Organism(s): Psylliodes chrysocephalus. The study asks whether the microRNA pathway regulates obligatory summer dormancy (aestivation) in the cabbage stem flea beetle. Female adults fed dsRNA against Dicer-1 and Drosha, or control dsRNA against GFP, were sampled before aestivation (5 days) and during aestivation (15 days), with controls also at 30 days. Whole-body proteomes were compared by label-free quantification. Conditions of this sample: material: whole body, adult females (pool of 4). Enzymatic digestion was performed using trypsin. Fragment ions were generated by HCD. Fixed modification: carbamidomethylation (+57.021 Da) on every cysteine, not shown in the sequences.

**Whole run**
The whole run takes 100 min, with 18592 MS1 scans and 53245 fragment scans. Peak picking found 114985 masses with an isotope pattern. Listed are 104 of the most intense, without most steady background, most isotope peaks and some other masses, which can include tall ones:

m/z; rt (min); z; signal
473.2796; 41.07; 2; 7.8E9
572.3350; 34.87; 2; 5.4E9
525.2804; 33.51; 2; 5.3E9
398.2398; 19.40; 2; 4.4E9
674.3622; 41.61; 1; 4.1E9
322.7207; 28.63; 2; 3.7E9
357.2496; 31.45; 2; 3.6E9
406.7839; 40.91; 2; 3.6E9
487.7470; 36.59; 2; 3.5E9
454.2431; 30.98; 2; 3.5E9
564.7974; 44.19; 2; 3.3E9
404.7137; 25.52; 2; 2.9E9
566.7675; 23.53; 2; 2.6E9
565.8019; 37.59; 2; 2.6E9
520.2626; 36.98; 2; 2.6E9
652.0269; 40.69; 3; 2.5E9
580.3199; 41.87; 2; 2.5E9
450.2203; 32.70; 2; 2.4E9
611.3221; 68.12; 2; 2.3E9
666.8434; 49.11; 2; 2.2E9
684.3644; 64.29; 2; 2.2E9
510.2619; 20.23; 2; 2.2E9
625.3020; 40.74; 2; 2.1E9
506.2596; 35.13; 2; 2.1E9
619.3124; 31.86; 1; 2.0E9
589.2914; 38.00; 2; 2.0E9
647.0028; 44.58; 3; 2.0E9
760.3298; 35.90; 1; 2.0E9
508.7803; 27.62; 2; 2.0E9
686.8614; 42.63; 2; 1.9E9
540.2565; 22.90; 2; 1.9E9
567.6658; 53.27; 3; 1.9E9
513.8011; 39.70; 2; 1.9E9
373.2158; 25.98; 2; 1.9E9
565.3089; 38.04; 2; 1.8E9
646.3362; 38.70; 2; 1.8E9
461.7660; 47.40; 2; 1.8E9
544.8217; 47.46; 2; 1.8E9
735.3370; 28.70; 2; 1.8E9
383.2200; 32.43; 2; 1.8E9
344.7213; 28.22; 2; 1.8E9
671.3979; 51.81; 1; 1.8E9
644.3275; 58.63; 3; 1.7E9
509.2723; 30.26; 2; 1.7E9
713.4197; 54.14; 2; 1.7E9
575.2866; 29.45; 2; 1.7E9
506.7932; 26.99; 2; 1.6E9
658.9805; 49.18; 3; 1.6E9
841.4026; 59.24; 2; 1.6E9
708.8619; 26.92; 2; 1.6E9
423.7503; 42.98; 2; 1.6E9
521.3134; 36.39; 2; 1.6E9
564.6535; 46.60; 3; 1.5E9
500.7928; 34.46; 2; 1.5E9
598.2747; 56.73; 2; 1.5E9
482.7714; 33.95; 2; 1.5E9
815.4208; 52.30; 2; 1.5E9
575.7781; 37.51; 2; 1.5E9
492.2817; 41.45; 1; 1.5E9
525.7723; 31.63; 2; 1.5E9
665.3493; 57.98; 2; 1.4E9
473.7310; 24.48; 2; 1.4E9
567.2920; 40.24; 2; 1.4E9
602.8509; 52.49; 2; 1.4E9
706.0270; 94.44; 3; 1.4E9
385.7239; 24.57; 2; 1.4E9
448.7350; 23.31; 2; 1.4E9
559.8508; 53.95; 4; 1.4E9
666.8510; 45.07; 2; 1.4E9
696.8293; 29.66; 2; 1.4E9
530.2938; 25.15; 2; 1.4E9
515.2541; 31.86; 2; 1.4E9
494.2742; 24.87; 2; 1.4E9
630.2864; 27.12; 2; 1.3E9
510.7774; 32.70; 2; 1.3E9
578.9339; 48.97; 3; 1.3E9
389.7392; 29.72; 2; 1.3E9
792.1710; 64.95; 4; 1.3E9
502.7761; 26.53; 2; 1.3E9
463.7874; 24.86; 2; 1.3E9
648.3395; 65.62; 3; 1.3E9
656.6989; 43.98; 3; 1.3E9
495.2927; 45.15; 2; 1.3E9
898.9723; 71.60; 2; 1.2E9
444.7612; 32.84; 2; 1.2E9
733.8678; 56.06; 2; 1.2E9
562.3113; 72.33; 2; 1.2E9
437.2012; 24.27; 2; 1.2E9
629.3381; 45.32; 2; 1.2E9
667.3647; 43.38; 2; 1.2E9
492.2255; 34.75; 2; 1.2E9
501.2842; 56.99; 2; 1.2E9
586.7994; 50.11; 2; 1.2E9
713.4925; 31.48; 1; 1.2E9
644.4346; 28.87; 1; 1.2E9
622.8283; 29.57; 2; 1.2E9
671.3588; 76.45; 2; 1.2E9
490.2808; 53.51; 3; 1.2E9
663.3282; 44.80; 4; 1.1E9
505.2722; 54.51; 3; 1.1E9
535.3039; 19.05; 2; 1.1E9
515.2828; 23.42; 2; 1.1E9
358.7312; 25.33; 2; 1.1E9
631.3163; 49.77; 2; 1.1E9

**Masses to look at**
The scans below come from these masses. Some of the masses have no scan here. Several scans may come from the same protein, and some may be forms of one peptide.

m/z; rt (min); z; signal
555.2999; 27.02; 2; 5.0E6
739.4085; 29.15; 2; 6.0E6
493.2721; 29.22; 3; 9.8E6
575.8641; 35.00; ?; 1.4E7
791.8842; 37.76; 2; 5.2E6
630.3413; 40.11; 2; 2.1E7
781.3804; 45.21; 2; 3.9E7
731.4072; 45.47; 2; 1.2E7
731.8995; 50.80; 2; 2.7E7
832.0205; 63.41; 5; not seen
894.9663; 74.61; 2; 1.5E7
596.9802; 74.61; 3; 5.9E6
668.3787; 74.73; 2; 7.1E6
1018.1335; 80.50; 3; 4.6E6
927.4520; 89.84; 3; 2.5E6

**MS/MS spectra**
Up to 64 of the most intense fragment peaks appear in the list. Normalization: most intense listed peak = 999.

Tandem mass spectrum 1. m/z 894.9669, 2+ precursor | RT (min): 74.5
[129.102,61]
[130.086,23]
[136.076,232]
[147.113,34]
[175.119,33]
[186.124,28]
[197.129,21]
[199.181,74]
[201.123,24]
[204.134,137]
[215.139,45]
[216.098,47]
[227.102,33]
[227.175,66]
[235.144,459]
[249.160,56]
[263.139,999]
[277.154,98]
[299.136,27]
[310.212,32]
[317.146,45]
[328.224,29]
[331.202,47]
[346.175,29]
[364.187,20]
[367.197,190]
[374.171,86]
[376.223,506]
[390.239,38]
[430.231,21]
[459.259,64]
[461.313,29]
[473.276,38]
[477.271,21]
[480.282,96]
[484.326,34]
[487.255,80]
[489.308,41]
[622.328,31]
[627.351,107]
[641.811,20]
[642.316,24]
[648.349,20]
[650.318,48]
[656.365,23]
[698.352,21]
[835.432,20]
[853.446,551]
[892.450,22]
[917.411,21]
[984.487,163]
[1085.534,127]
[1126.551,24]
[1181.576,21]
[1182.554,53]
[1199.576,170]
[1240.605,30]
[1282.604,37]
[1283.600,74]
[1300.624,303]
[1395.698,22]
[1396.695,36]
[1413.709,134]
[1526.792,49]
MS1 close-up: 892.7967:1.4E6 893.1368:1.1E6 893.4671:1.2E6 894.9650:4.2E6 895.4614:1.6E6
Peptide: VYLLTNTMPEFLYGK
Assignment confidence: firm
Protein: Uncharacterized protein (PSYICH_LOCUS10330, A0A9P0D3Y2)
Interpreted peaks:
147.113 y_1
204.134 y_2
367.197 y_3
480.282 y_4
627.351 y_5
853.446 y_7
984.487 y_8
1085.534 y_9
1199.576 y_10
1300.624 y_11
1413.709 y_12
1526.792 y_13
263.139 b_2
376.223 b_3
489.308 b_4
129.102 y_1-H2O
130.086 y_1-NH3
186.124 y_2-H2O
835.432 y_7-H2O
1181.576 y_10-H2O
1182.554 y_10-NH3
1282.604 y_11-H2O
1283.600 y_11-NH3
641.811 y_11-H2O++
1395.698 y_12-H2O
698.352 y_12-H2O++
235.144 a_2
461.313 a_4
197.129 int. LT-H2O
199.181 int. LL-CO
215.139 int. LT
216.098 int. TN
227.102 int. PE
227.175 int. LL
249.160 int. YL-CO
277.154 int. YL
299.136 int. TNT-H2O
310.212 int. LLT-H2O
317.146 int. TNT
328.224 int. LLT
374.171 int. PEF
390.239 int. YLL
430.231 int. LTNT
487.255 int. PEFL
650.318 int. PEFLY
136.076 imm Y
642.316 y_11-H2O++ isotope
1396.695 y_12-H2O isotope

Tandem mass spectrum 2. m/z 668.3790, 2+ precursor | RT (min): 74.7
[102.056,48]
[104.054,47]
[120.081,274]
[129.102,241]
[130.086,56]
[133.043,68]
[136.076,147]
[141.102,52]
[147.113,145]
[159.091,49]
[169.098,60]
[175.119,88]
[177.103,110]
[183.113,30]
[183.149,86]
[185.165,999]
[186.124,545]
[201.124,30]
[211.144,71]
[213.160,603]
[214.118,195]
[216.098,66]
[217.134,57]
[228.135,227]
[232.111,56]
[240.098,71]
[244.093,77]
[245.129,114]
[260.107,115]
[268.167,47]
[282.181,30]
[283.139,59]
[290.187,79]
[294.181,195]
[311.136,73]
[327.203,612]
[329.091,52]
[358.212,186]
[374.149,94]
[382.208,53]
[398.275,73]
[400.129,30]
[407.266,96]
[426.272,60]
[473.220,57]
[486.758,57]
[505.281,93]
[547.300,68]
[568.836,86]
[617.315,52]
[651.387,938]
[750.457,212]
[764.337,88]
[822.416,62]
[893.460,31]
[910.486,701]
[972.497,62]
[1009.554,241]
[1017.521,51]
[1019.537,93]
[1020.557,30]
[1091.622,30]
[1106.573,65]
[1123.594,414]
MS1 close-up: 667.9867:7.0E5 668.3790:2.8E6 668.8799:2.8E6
Peptide: VLNVCVPFLFK
Assignment confidence: firm
Protein: Iron-sulfur clusters transporter ABCB7, mitochondrial (PSYICH_LOCUS5968, A0A9P0GD16)
Interpreted peaks:
147.113 y_1
294.181 y_2
407.266 y_3
651.387 y_5
750.457 y_6
910.486 y_7
1009.554 y_8
505.281 y_8++
1123.594 y_9
213.160 b_2
327.203 b_3
426.272 b_4
129.102 y_1-H2O
130.086 y_1-NH3
893.460 y_7-NH3
1106.573 y_9-NH3
185.165 a_2
398.275 a_4
186.124 int. NV-CO
214.118 int. NV
217.134 int. PF-CO
228.135 int. LN
232.111 int. VC-CO
245.129 int. PF
260.107 int. VC
358.212 int. PFL
374.149 int. NVC
473.220 int. NVCV
120.081 imm F
133.043 imm C(cam)

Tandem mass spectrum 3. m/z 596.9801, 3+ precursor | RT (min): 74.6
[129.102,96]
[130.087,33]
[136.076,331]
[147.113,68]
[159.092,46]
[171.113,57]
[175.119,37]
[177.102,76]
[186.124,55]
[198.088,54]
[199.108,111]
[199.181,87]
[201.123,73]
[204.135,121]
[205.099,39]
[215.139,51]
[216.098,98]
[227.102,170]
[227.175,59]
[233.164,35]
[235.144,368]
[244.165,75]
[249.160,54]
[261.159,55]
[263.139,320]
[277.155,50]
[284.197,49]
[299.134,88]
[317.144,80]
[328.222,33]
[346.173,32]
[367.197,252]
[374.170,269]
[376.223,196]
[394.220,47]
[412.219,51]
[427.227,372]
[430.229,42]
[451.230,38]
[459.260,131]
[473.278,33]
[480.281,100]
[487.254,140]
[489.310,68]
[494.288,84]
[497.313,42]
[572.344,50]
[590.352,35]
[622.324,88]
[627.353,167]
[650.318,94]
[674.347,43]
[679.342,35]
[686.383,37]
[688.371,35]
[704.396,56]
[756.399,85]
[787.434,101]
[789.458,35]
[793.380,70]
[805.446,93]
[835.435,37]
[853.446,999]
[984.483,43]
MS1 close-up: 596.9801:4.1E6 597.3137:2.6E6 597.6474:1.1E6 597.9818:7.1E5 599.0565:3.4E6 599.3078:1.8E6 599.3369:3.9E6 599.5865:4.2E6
The same neutral mass as scan 1, in a different charge state and at about the same time. Shared peaks include scan 1's b_4, y_1, y_2, y_3, y_4, y_5, y_7 and y_8.
Peptide: VYLLTNTMPEFLYGK
Assignment confidence: firm
Protein: Uncharacterized protein (PSYICH_LOCUS10330, A0A9P0D3Y2)
Interpreted peaks:
147.113 y_1
204.135 y_2
367.197 y_3
480.281 y_4
627.353 y_5
756.399 y_6
853.446 y_7
427.227 y_7++
984.483 y_8
263.139 b_2
376.223 b_3
489.310 b_4
590.352 b_5
704.396 b_6
805.446 b_7
129.102 y_1-H2O
130.087 y_1-NH3
186.124 y_2-H2O
835.435 y_7-H2O
572.344 b_5-H2O
686.383 b_6-H2O
787.434 b_7-H2O
235.144 a_2
198.088 int. TN-H2O
199.108 int. PE-CO
199.181 int. LL-CO
215.139 int. LT
216.098 int. TN
227.102 int. PE
227.175 int. LL
233.164 int. FL-CO
249.160 int. YL-CO
261.159 int. FL
277.155 int. YL
299.134 int. TNT-H2O
317.144 int. TNT
328.222 int. LLT
374.170 int. PEF
430.229 int. LTNT
487.254 int. PEFL
650.318 int. PEFLY
136.076 imm Y

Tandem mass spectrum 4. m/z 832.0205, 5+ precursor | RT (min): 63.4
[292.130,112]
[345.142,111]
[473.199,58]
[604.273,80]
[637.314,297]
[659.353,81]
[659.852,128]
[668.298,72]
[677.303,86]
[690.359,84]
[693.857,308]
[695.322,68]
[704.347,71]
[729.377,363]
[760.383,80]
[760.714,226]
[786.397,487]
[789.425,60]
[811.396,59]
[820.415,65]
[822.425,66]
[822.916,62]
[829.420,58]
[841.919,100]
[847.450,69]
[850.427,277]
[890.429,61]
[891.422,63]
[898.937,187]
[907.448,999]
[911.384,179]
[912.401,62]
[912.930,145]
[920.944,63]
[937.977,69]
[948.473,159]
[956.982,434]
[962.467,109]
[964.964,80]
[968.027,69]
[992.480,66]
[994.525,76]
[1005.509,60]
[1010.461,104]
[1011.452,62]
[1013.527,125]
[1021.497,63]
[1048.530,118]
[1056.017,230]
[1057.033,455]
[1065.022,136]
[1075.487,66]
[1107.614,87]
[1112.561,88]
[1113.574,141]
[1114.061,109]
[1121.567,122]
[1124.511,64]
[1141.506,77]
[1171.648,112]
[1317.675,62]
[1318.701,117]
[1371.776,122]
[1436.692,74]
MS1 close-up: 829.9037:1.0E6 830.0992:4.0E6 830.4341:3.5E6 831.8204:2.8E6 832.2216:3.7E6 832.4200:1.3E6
Peptide: GAESQTSAADIHKPSGIMFLSLVNQNALGCWNTNRPLR with an M+2 precursor
Assignment confidence: good
Protein: Uncharacterized protein (PSYICH_LOCUS10330, A0A9P0D3Y2)
Interpreted peaks:
637.314 y_10++
693.857 y_11++
729.377 y_12++
786.397 y_13++
850.427 y_14++
907.448 y_15++
956.982 y_16++
1013.527 y_17++
1057.033 y_18++
1113.574 y_19++
345.142 b_4
473.199 b_5
891.422 b_18++
964.964 b_19++
1021.497 b_20++
1065.022 b_21++
1121.567 b_22++
841.919 y_14-NH3++
898.937 y_15-NH3++
948.473 y_16-NH3++
1048.530 y_18-NH3++
1056.017 b_21-H2O++
1112.561 b_22-H2O++

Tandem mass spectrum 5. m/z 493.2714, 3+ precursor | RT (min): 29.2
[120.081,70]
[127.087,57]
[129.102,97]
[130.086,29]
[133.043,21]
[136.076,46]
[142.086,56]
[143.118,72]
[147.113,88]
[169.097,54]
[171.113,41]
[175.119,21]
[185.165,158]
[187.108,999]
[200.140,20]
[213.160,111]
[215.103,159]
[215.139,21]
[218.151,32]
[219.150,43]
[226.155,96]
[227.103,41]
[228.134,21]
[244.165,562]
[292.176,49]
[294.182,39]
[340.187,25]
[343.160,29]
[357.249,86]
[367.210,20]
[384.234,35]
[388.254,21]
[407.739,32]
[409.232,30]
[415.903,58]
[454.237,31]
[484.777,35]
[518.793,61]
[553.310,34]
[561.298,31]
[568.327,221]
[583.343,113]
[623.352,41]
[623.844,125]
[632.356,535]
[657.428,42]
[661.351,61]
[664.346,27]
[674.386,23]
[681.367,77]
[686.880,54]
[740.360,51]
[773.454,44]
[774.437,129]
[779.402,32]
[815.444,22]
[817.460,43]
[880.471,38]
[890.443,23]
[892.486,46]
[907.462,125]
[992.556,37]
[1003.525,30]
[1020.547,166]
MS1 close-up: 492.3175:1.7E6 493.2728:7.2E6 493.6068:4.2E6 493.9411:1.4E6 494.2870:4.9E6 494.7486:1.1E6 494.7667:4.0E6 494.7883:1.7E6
Peptide: DVQVRPAEPELPK
Assignment confidence: firm
Protein: Cytochrome b5 heme-binding domain-containing protein (PSYICH_LOCUS7240, A0A9P0GAU6)
Interpreted peaks:
147.113 y_1
244.165 y_2
357.249 y_3
583.343 y_5
292.176 y_5++
880.471 y_8
518.793 y_9++
568.327 y_10++
632.356 y_11++
215.103 b_2
343.160 b_3
129.102 y_1-H2O
130.086 y_1-NH3
226.155 y_2-H2O
623.352 y_11-H2O++
623.844 y_11-NH3++
187.108 a_2
169.097 int. PA
200.140 int. VQ-CO
227.103 int. EP
228.134 int. VQ
340.187 int. PEL
384.234 int. QVR
454.237 int. RPAE

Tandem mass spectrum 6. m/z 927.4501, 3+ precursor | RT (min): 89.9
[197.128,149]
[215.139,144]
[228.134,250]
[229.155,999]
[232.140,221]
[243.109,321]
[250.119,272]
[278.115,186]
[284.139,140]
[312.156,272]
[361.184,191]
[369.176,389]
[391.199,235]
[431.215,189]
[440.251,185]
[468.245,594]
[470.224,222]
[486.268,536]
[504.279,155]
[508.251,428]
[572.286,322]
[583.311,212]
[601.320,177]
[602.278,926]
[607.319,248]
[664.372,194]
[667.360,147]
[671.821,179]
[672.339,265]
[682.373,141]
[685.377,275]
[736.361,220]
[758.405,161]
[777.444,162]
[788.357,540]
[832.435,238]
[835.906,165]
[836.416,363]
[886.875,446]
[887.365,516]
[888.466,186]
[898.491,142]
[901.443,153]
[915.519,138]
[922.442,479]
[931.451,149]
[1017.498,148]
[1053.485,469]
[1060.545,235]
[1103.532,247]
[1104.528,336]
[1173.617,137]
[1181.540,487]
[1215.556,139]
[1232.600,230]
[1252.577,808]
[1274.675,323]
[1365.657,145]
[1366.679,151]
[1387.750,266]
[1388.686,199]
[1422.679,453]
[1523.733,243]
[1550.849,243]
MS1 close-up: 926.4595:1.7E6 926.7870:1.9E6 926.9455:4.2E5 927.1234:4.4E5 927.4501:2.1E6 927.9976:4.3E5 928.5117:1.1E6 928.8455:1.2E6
Peptide: NQSPVTGSQMIQAMLQYIWPENDK with an M+2 precursor
Assignment confidence: tentative
Protein: Iron-sulfur clusters transporter ABCB7, mitochondrial (PSYICH_LOCUS5968, A0A9P0GD16), if the peptide is right
Interpreted peaks:
602.278 y_5
788.357 y_6
901.443 y_7
243.109 b_2
931.451 y_15-H2O++
508.251 b_5-H2O

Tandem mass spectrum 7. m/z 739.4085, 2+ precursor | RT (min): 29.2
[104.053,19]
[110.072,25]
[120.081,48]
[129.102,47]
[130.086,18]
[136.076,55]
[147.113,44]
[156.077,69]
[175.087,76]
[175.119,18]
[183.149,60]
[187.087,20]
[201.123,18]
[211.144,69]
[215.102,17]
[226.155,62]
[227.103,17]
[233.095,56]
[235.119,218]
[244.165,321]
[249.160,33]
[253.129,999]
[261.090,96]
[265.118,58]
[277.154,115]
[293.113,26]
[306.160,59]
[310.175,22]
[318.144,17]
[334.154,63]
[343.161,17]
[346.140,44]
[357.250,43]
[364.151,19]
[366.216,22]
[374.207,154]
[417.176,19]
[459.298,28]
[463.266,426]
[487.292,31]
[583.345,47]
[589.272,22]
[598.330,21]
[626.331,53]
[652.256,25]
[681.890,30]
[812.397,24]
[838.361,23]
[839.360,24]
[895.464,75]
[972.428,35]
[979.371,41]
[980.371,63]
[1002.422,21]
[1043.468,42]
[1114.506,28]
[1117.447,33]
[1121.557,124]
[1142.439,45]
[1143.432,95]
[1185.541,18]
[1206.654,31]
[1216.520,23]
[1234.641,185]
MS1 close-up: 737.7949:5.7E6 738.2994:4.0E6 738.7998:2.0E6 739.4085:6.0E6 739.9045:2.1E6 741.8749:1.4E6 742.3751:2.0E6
The same neutral mass as scan 5, at another charge and at about the same time. Recurring here: scan 5's b_2, b_3, y_1, y_2, y_3 and y_5.
Peptide: DVQVRPAEPELPK
Assignment confidence: good
Protein: Cytochrome b5 heme-binding domain-containing protein (PSYICH_LOCUS7240, A0A9P0GAU6)
Interpreted peaks:
147.113 y_1
244.165 y_2
357.250 y_3
583.345 y_5
681.890 y_12++
215.102 b_2
343.161 b_3
598.330 b_5
895.464 b_8
1121.557 b_10
1234.641 b_11
129.102 y_1-H2O
130.086 y_1-NH3
226.155 y_2-H2O
1206.654 a_11

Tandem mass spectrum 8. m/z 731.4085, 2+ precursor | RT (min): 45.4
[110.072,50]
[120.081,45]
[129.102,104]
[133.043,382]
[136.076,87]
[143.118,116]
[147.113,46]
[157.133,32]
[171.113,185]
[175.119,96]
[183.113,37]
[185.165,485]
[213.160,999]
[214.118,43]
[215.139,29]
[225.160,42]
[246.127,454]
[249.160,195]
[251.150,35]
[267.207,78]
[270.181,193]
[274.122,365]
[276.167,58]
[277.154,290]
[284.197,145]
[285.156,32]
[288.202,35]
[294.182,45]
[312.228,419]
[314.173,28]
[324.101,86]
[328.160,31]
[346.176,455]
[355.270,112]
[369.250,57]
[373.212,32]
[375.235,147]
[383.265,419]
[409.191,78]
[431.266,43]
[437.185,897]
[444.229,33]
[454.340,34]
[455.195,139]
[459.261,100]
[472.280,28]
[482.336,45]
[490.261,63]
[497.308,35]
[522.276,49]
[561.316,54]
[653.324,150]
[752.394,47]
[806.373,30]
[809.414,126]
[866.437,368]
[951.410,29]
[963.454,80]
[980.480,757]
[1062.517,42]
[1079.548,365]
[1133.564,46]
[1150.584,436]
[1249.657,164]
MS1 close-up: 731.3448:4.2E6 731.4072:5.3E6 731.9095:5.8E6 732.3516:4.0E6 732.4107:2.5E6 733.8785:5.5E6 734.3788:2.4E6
Peptide: VLVAVNGGVYDVTR
Assignment confidence: firm
Protein: Cytochrome b5 heme-binding domain-containing protein (PSYICH_LOCUS7240, A0A9P0GAU6)
Interpreted peaks:
175.119 y_1
276.167 y_2
375.235 y_3
490.261 y_4
653.324 y_5
752.394 y_6
809.414 y_7
866.437 y_8
980.480 y_9
1079.548 y_10
1150.584 y_11
1249.657 y_12
213.160 b_2
312.228 b_3
383.265 b_4
482.336 b_5
963.454 y_9-NH3
1062.517 y_10-NH3
1133.564 y_11-NH3
185.165 a_2
355.270 a_4
454.340 a_5
143.118 int. VA-CO
171.113 int. VA
214.118 int. VN
270.181 int. VAV
284.197 int. LVA
285.156 int. AVN
328.160 int. VNGG
136.076 imm Y

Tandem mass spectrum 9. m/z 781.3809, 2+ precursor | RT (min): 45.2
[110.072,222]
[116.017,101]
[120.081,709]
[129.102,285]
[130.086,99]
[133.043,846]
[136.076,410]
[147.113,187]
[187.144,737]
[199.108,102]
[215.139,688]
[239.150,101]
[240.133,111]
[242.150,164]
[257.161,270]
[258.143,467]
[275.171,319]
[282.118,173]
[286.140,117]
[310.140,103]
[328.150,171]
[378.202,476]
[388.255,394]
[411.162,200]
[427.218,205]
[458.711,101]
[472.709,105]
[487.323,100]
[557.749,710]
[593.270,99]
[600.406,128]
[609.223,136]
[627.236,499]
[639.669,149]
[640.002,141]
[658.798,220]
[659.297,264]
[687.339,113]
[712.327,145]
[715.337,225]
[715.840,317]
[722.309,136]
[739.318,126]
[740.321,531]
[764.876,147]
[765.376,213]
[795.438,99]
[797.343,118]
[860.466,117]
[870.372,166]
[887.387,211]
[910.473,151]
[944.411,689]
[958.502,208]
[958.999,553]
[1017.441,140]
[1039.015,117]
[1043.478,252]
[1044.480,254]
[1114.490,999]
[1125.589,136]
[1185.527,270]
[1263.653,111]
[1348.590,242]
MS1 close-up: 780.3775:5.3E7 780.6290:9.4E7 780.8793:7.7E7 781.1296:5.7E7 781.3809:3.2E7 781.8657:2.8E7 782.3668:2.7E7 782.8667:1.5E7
Peptide: no reliable match

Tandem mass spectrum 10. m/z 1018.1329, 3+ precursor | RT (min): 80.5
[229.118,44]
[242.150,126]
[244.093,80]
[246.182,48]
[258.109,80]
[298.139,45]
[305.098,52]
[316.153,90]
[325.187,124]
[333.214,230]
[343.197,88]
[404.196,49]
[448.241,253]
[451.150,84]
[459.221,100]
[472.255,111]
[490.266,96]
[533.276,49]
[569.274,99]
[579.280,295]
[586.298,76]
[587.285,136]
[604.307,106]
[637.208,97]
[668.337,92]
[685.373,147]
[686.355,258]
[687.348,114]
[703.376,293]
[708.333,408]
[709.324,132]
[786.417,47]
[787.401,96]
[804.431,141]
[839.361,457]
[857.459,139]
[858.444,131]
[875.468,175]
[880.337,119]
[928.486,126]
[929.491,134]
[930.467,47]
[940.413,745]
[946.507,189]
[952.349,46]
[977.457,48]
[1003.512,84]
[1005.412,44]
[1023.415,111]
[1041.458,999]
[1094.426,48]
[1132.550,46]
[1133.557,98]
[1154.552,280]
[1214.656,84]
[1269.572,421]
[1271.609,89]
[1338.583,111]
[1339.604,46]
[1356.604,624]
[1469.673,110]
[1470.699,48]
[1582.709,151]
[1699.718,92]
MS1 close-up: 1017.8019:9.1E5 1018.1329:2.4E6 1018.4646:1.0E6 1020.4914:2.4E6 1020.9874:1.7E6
Peptide: GLATFNVTAAGEGYDDLSDLTTMEMDSVK with an M+1 precursor
Assignment confidence: firm
Protein: Cytochrome b5 heme-binding domain-containing protein (PSYICH_LOCUS7240, A0A9P0GAU6)
Interpreted peaks:
246.182 y_2
333.214 y_3
448.241 y_4
579.280 y_5
708.333 y_6
839.361 y_7
940.413 y_8
1041.458 y_9
1154.552 y_10
1269.572 y_11
1356.604 y_12
1469.673 y_13
1699.718 y_15
242.150 b_3
343.197 b_4
490.266 b_5
604.307 b_6
703.376 b_7
804.431 b_8
875.468 b_9
946.507 b_10
1003.512 b_11
1132.550 b_12
1582.709 b_16
1338.583 y_12-H2O
325.187 b_4-H2O
472.255 b_5-H2O
586.298 b_6-H2O
587.285 b_6-NH3
685.373 b_7-H2O
686.355 b_7-NH3
786.417 b_8-H2O
787.401 b_8-NH3
857.459 b_9-H2O
858.444 b_9-NH3
928.486 b_10-H2O
929.491 b_10-NH3
229.118 int. DL
244.093 int. GEG
258.109 int. AGE
298.139 int. DLS-H2O
316.153 int. DLS
451.150 int. GYDD
1133.557 b_12 isotope

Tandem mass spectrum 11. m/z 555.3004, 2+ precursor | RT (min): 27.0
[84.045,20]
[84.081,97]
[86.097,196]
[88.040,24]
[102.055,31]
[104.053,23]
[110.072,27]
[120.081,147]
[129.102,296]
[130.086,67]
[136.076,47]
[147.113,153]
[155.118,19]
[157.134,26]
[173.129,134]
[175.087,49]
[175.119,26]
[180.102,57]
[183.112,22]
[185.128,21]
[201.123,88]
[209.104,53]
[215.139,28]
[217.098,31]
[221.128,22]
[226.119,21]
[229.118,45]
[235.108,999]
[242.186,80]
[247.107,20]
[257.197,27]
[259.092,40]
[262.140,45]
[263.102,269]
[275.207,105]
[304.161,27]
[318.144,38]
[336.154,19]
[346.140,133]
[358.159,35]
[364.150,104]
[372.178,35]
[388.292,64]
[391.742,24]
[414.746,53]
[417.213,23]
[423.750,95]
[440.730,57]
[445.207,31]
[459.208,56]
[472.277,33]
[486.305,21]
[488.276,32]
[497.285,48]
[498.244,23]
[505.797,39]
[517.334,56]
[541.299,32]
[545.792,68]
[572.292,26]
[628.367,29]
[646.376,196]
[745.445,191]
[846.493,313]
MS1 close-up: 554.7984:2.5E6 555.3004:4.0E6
Peptide: DFTVEELKK with an M+1 precursor
Assignment confidence: firm
Protein: Cytochrome b5 heme-binding domain-containing protein (PSYICH_LOCUS7240, A0A9P0GAU6)
Interpreted peaks:
147.113 y_1
275.207 y_2
388.292 y_3
517.334 y_4
646.376 y_5
745.445 y_6
846.493 y_7
423.750 y_7++
497.285 y_8++
263.102 b_2
364.150 b_3
129.102 y_1-H2O
130.086 y_1-NH3
257.197 y_2-H2O
628.367 y_5-H2O
414.746 y_7-H2O++
488.276 y_8-H2O++
346.140 b_3-H2O
445.207 b_4-H2O
88.040 a_1
235.108 a_2
336.154 a_3
545.792 parent-H2O++
173.129 int. TV-CO
183.112 int. TV-H2O
201.123 int. TV
229.118 int. VE
242.186 int. LK
259.092 int. EE
358.159 int. VEE
372.178 int. EEL
459.208 int. TVEE
84.045 imm E-H2O
84.081 imm K-NH3
86.097 imm L/I
102.055 imm E
120.081 imm F

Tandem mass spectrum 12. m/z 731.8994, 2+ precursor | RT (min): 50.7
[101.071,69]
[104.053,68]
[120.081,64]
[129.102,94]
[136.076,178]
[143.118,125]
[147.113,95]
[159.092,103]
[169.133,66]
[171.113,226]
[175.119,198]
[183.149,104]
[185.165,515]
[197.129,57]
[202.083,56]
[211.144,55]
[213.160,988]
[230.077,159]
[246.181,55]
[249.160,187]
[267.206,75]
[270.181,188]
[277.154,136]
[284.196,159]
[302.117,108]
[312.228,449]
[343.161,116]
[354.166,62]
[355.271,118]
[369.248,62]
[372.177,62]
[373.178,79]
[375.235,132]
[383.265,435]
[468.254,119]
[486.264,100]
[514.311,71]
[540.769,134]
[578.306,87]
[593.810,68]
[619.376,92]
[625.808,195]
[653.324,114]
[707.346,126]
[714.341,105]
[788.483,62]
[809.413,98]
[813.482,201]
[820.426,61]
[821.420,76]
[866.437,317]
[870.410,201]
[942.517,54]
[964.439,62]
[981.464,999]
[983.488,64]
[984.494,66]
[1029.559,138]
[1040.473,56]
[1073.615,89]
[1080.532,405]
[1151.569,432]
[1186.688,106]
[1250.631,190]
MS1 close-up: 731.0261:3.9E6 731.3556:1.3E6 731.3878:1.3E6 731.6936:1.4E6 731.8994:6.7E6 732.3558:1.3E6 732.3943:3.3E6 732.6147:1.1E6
Against scan 8, the neutral mass is about 0.98 Da heavier. Recurring here: scan 8's b_2, b_3, b_4, y_1, y_3, y_5, y_7 and y_8. Shifted by that mass: that scan's y_9 to 981.464, y_10 to 1080.532, y_11 to 1151.569, y_12 to 1250.631.
Peptide: VLVAVN[+0.9840]GGVYDVTR
Assignment confidence: firm
Protein: Cytochrome b5 heme-binding domain-containing protein (PSYICH_LOCUS7240, A0A9P0GAU6)
Interpreted peaks:
175.119 y_1
375.235 y_3
653.324 y_5
809.413 y_7
866.437 y_8
981.464 y_9
1080.532 y_10
540.769 y_10++
1151.569 y_11
1250.631 y_12
213.160 b_2
312.228 b_3
383.265 b_4
964.439 y_9-NH3
185.165 a_2
355.271 a_4
143.118 int. VA-CO
171.113 int. VA
230.077 int. N[+0.9840]GG
270.181 int. VAV
284.196 int. LVA
343.161 int. AVN[+0.9840]G
136.076 imm Y

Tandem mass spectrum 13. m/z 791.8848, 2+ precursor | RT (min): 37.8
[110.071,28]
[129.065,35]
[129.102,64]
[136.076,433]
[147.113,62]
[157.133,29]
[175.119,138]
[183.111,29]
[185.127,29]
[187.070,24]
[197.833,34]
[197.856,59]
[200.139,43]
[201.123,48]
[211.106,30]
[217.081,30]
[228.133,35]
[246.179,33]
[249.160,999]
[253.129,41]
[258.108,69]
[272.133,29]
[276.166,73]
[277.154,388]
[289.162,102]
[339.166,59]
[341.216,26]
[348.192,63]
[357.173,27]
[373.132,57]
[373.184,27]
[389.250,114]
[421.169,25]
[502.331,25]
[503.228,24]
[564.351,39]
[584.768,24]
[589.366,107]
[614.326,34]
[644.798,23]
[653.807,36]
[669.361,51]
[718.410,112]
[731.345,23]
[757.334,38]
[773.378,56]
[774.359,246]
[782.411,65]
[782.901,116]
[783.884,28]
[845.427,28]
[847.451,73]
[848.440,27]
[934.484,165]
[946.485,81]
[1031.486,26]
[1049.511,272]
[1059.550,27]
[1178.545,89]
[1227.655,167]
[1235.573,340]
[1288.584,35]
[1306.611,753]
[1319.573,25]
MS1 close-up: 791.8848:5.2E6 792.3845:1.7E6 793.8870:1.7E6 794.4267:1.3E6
Peptide: YIAGEDSEESILTR
Assignment confidence: firm
Protein: EF-hand domain-containing protein (PSYICH_LOCUS15239, A0A9P0D7L9)
Interpreted peaks:
175.119 y_1
276.166 y_2
389.250 y_3
502.331 y_4
589.366 y_5
718.410 y_6
847.451 y_7
934.484 y_8
1049.511 y_9
1178.545 y_10
1235.573 y_11
1306.611 y_12
653.807 y_12++
277.154 b_2
348.192 b_3
644.798 y_12-H2O++
249.160 a_2
129.065 int. AG
157.133 int. IA-CO
183.111 int. SI-H2O
185.127 int. IA
187.070 int. GE
201.123 int. SI
217.081 int. SE
258.108 int. AGE
373.132 int. AGED
136.076 imm Y

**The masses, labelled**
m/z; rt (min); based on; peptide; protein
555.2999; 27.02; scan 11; DFTVEELKK with an M+1 precursor; Cytochrome b5 heme-binding domain-containing protein (A0A9P0GAU6)
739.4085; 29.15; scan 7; DVQVRPAEPELPK; Cytochrome b5 heme-binding domain-containing protein (A0A9P0GAU6)
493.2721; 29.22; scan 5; DVQVRPAEPELPK; Cytochrome b5 heme-binding domain-containing protein (A0A9P0GAU6)
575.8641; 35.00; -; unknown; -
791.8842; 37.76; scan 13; YIAGEDSEESILTR; EF-hand domain-containing protein (A0A9P0D7L9)
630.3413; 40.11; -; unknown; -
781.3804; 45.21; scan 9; unknown; -
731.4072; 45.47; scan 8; VLVAVNGGVYDVTR; Cytochrome b5 heme-binding domain-containing protein (A0A9P0GAU6)
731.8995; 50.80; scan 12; VLVAVN[+0.9840]GGVYDVTR; Cytochrome b5 heme-binding domain-containing protein (A0A9P0GAU6)
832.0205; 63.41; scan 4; GAESQTSAADIHKPSGIMFLSLVNQNALGCWNTNRPLR with an M+2 precursor; Uncharacterized protein (A0A9P0D3Y2)
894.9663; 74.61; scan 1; VYLLTNTMPEFLYGK; Uncharacterized protein (A0A9P0D3Y2)
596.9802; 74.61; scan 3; VYLLTNTMPEFLYGK; Uncharacterized protein (A0A9P0D3Y2)
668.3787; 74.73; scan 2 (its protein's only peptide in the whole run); VLNVCVPFLFK; Iron-sulfur clusters transporter ABCB7, mitochondrial (A0A9P0GD16) (rests on one peptide)
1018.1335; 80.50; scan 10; GLATFNVTAAGEGYDDLSDLTTMEMDSVK with an M+1 precursor; Cytochrome b5 heme-binding domain-containing protein (A0A9P0GAU6)
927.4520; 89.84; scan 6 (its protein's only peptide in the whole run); NQSPVTGSQMIQAMLQYIWPENDK with an M+2 precursor (uncertain); Iron-sulfur clusters transporter ABCB7, mitochondrial (A0A9P0GD16), if the peptide is right (rests on one peptide)

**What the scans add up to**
- Scans 1, 3 and 4: 2 peptides of Uncharacterized protein (PSYICH_LOCUS10330, A0A9P0D3Y2). These scans cover residues 651-688 and 713-727 of its 812 residues.
- Scans 5, 7, 8, 10, 11 and 12: 4 peptides of Cytochrome b5 heme-binding domain-containing protein (PSYICH_LOCUS7240, A0A9P0GAU6). These scans cover residues 53-65, 70-78, 88-101 and 123-151 of its 202 residues.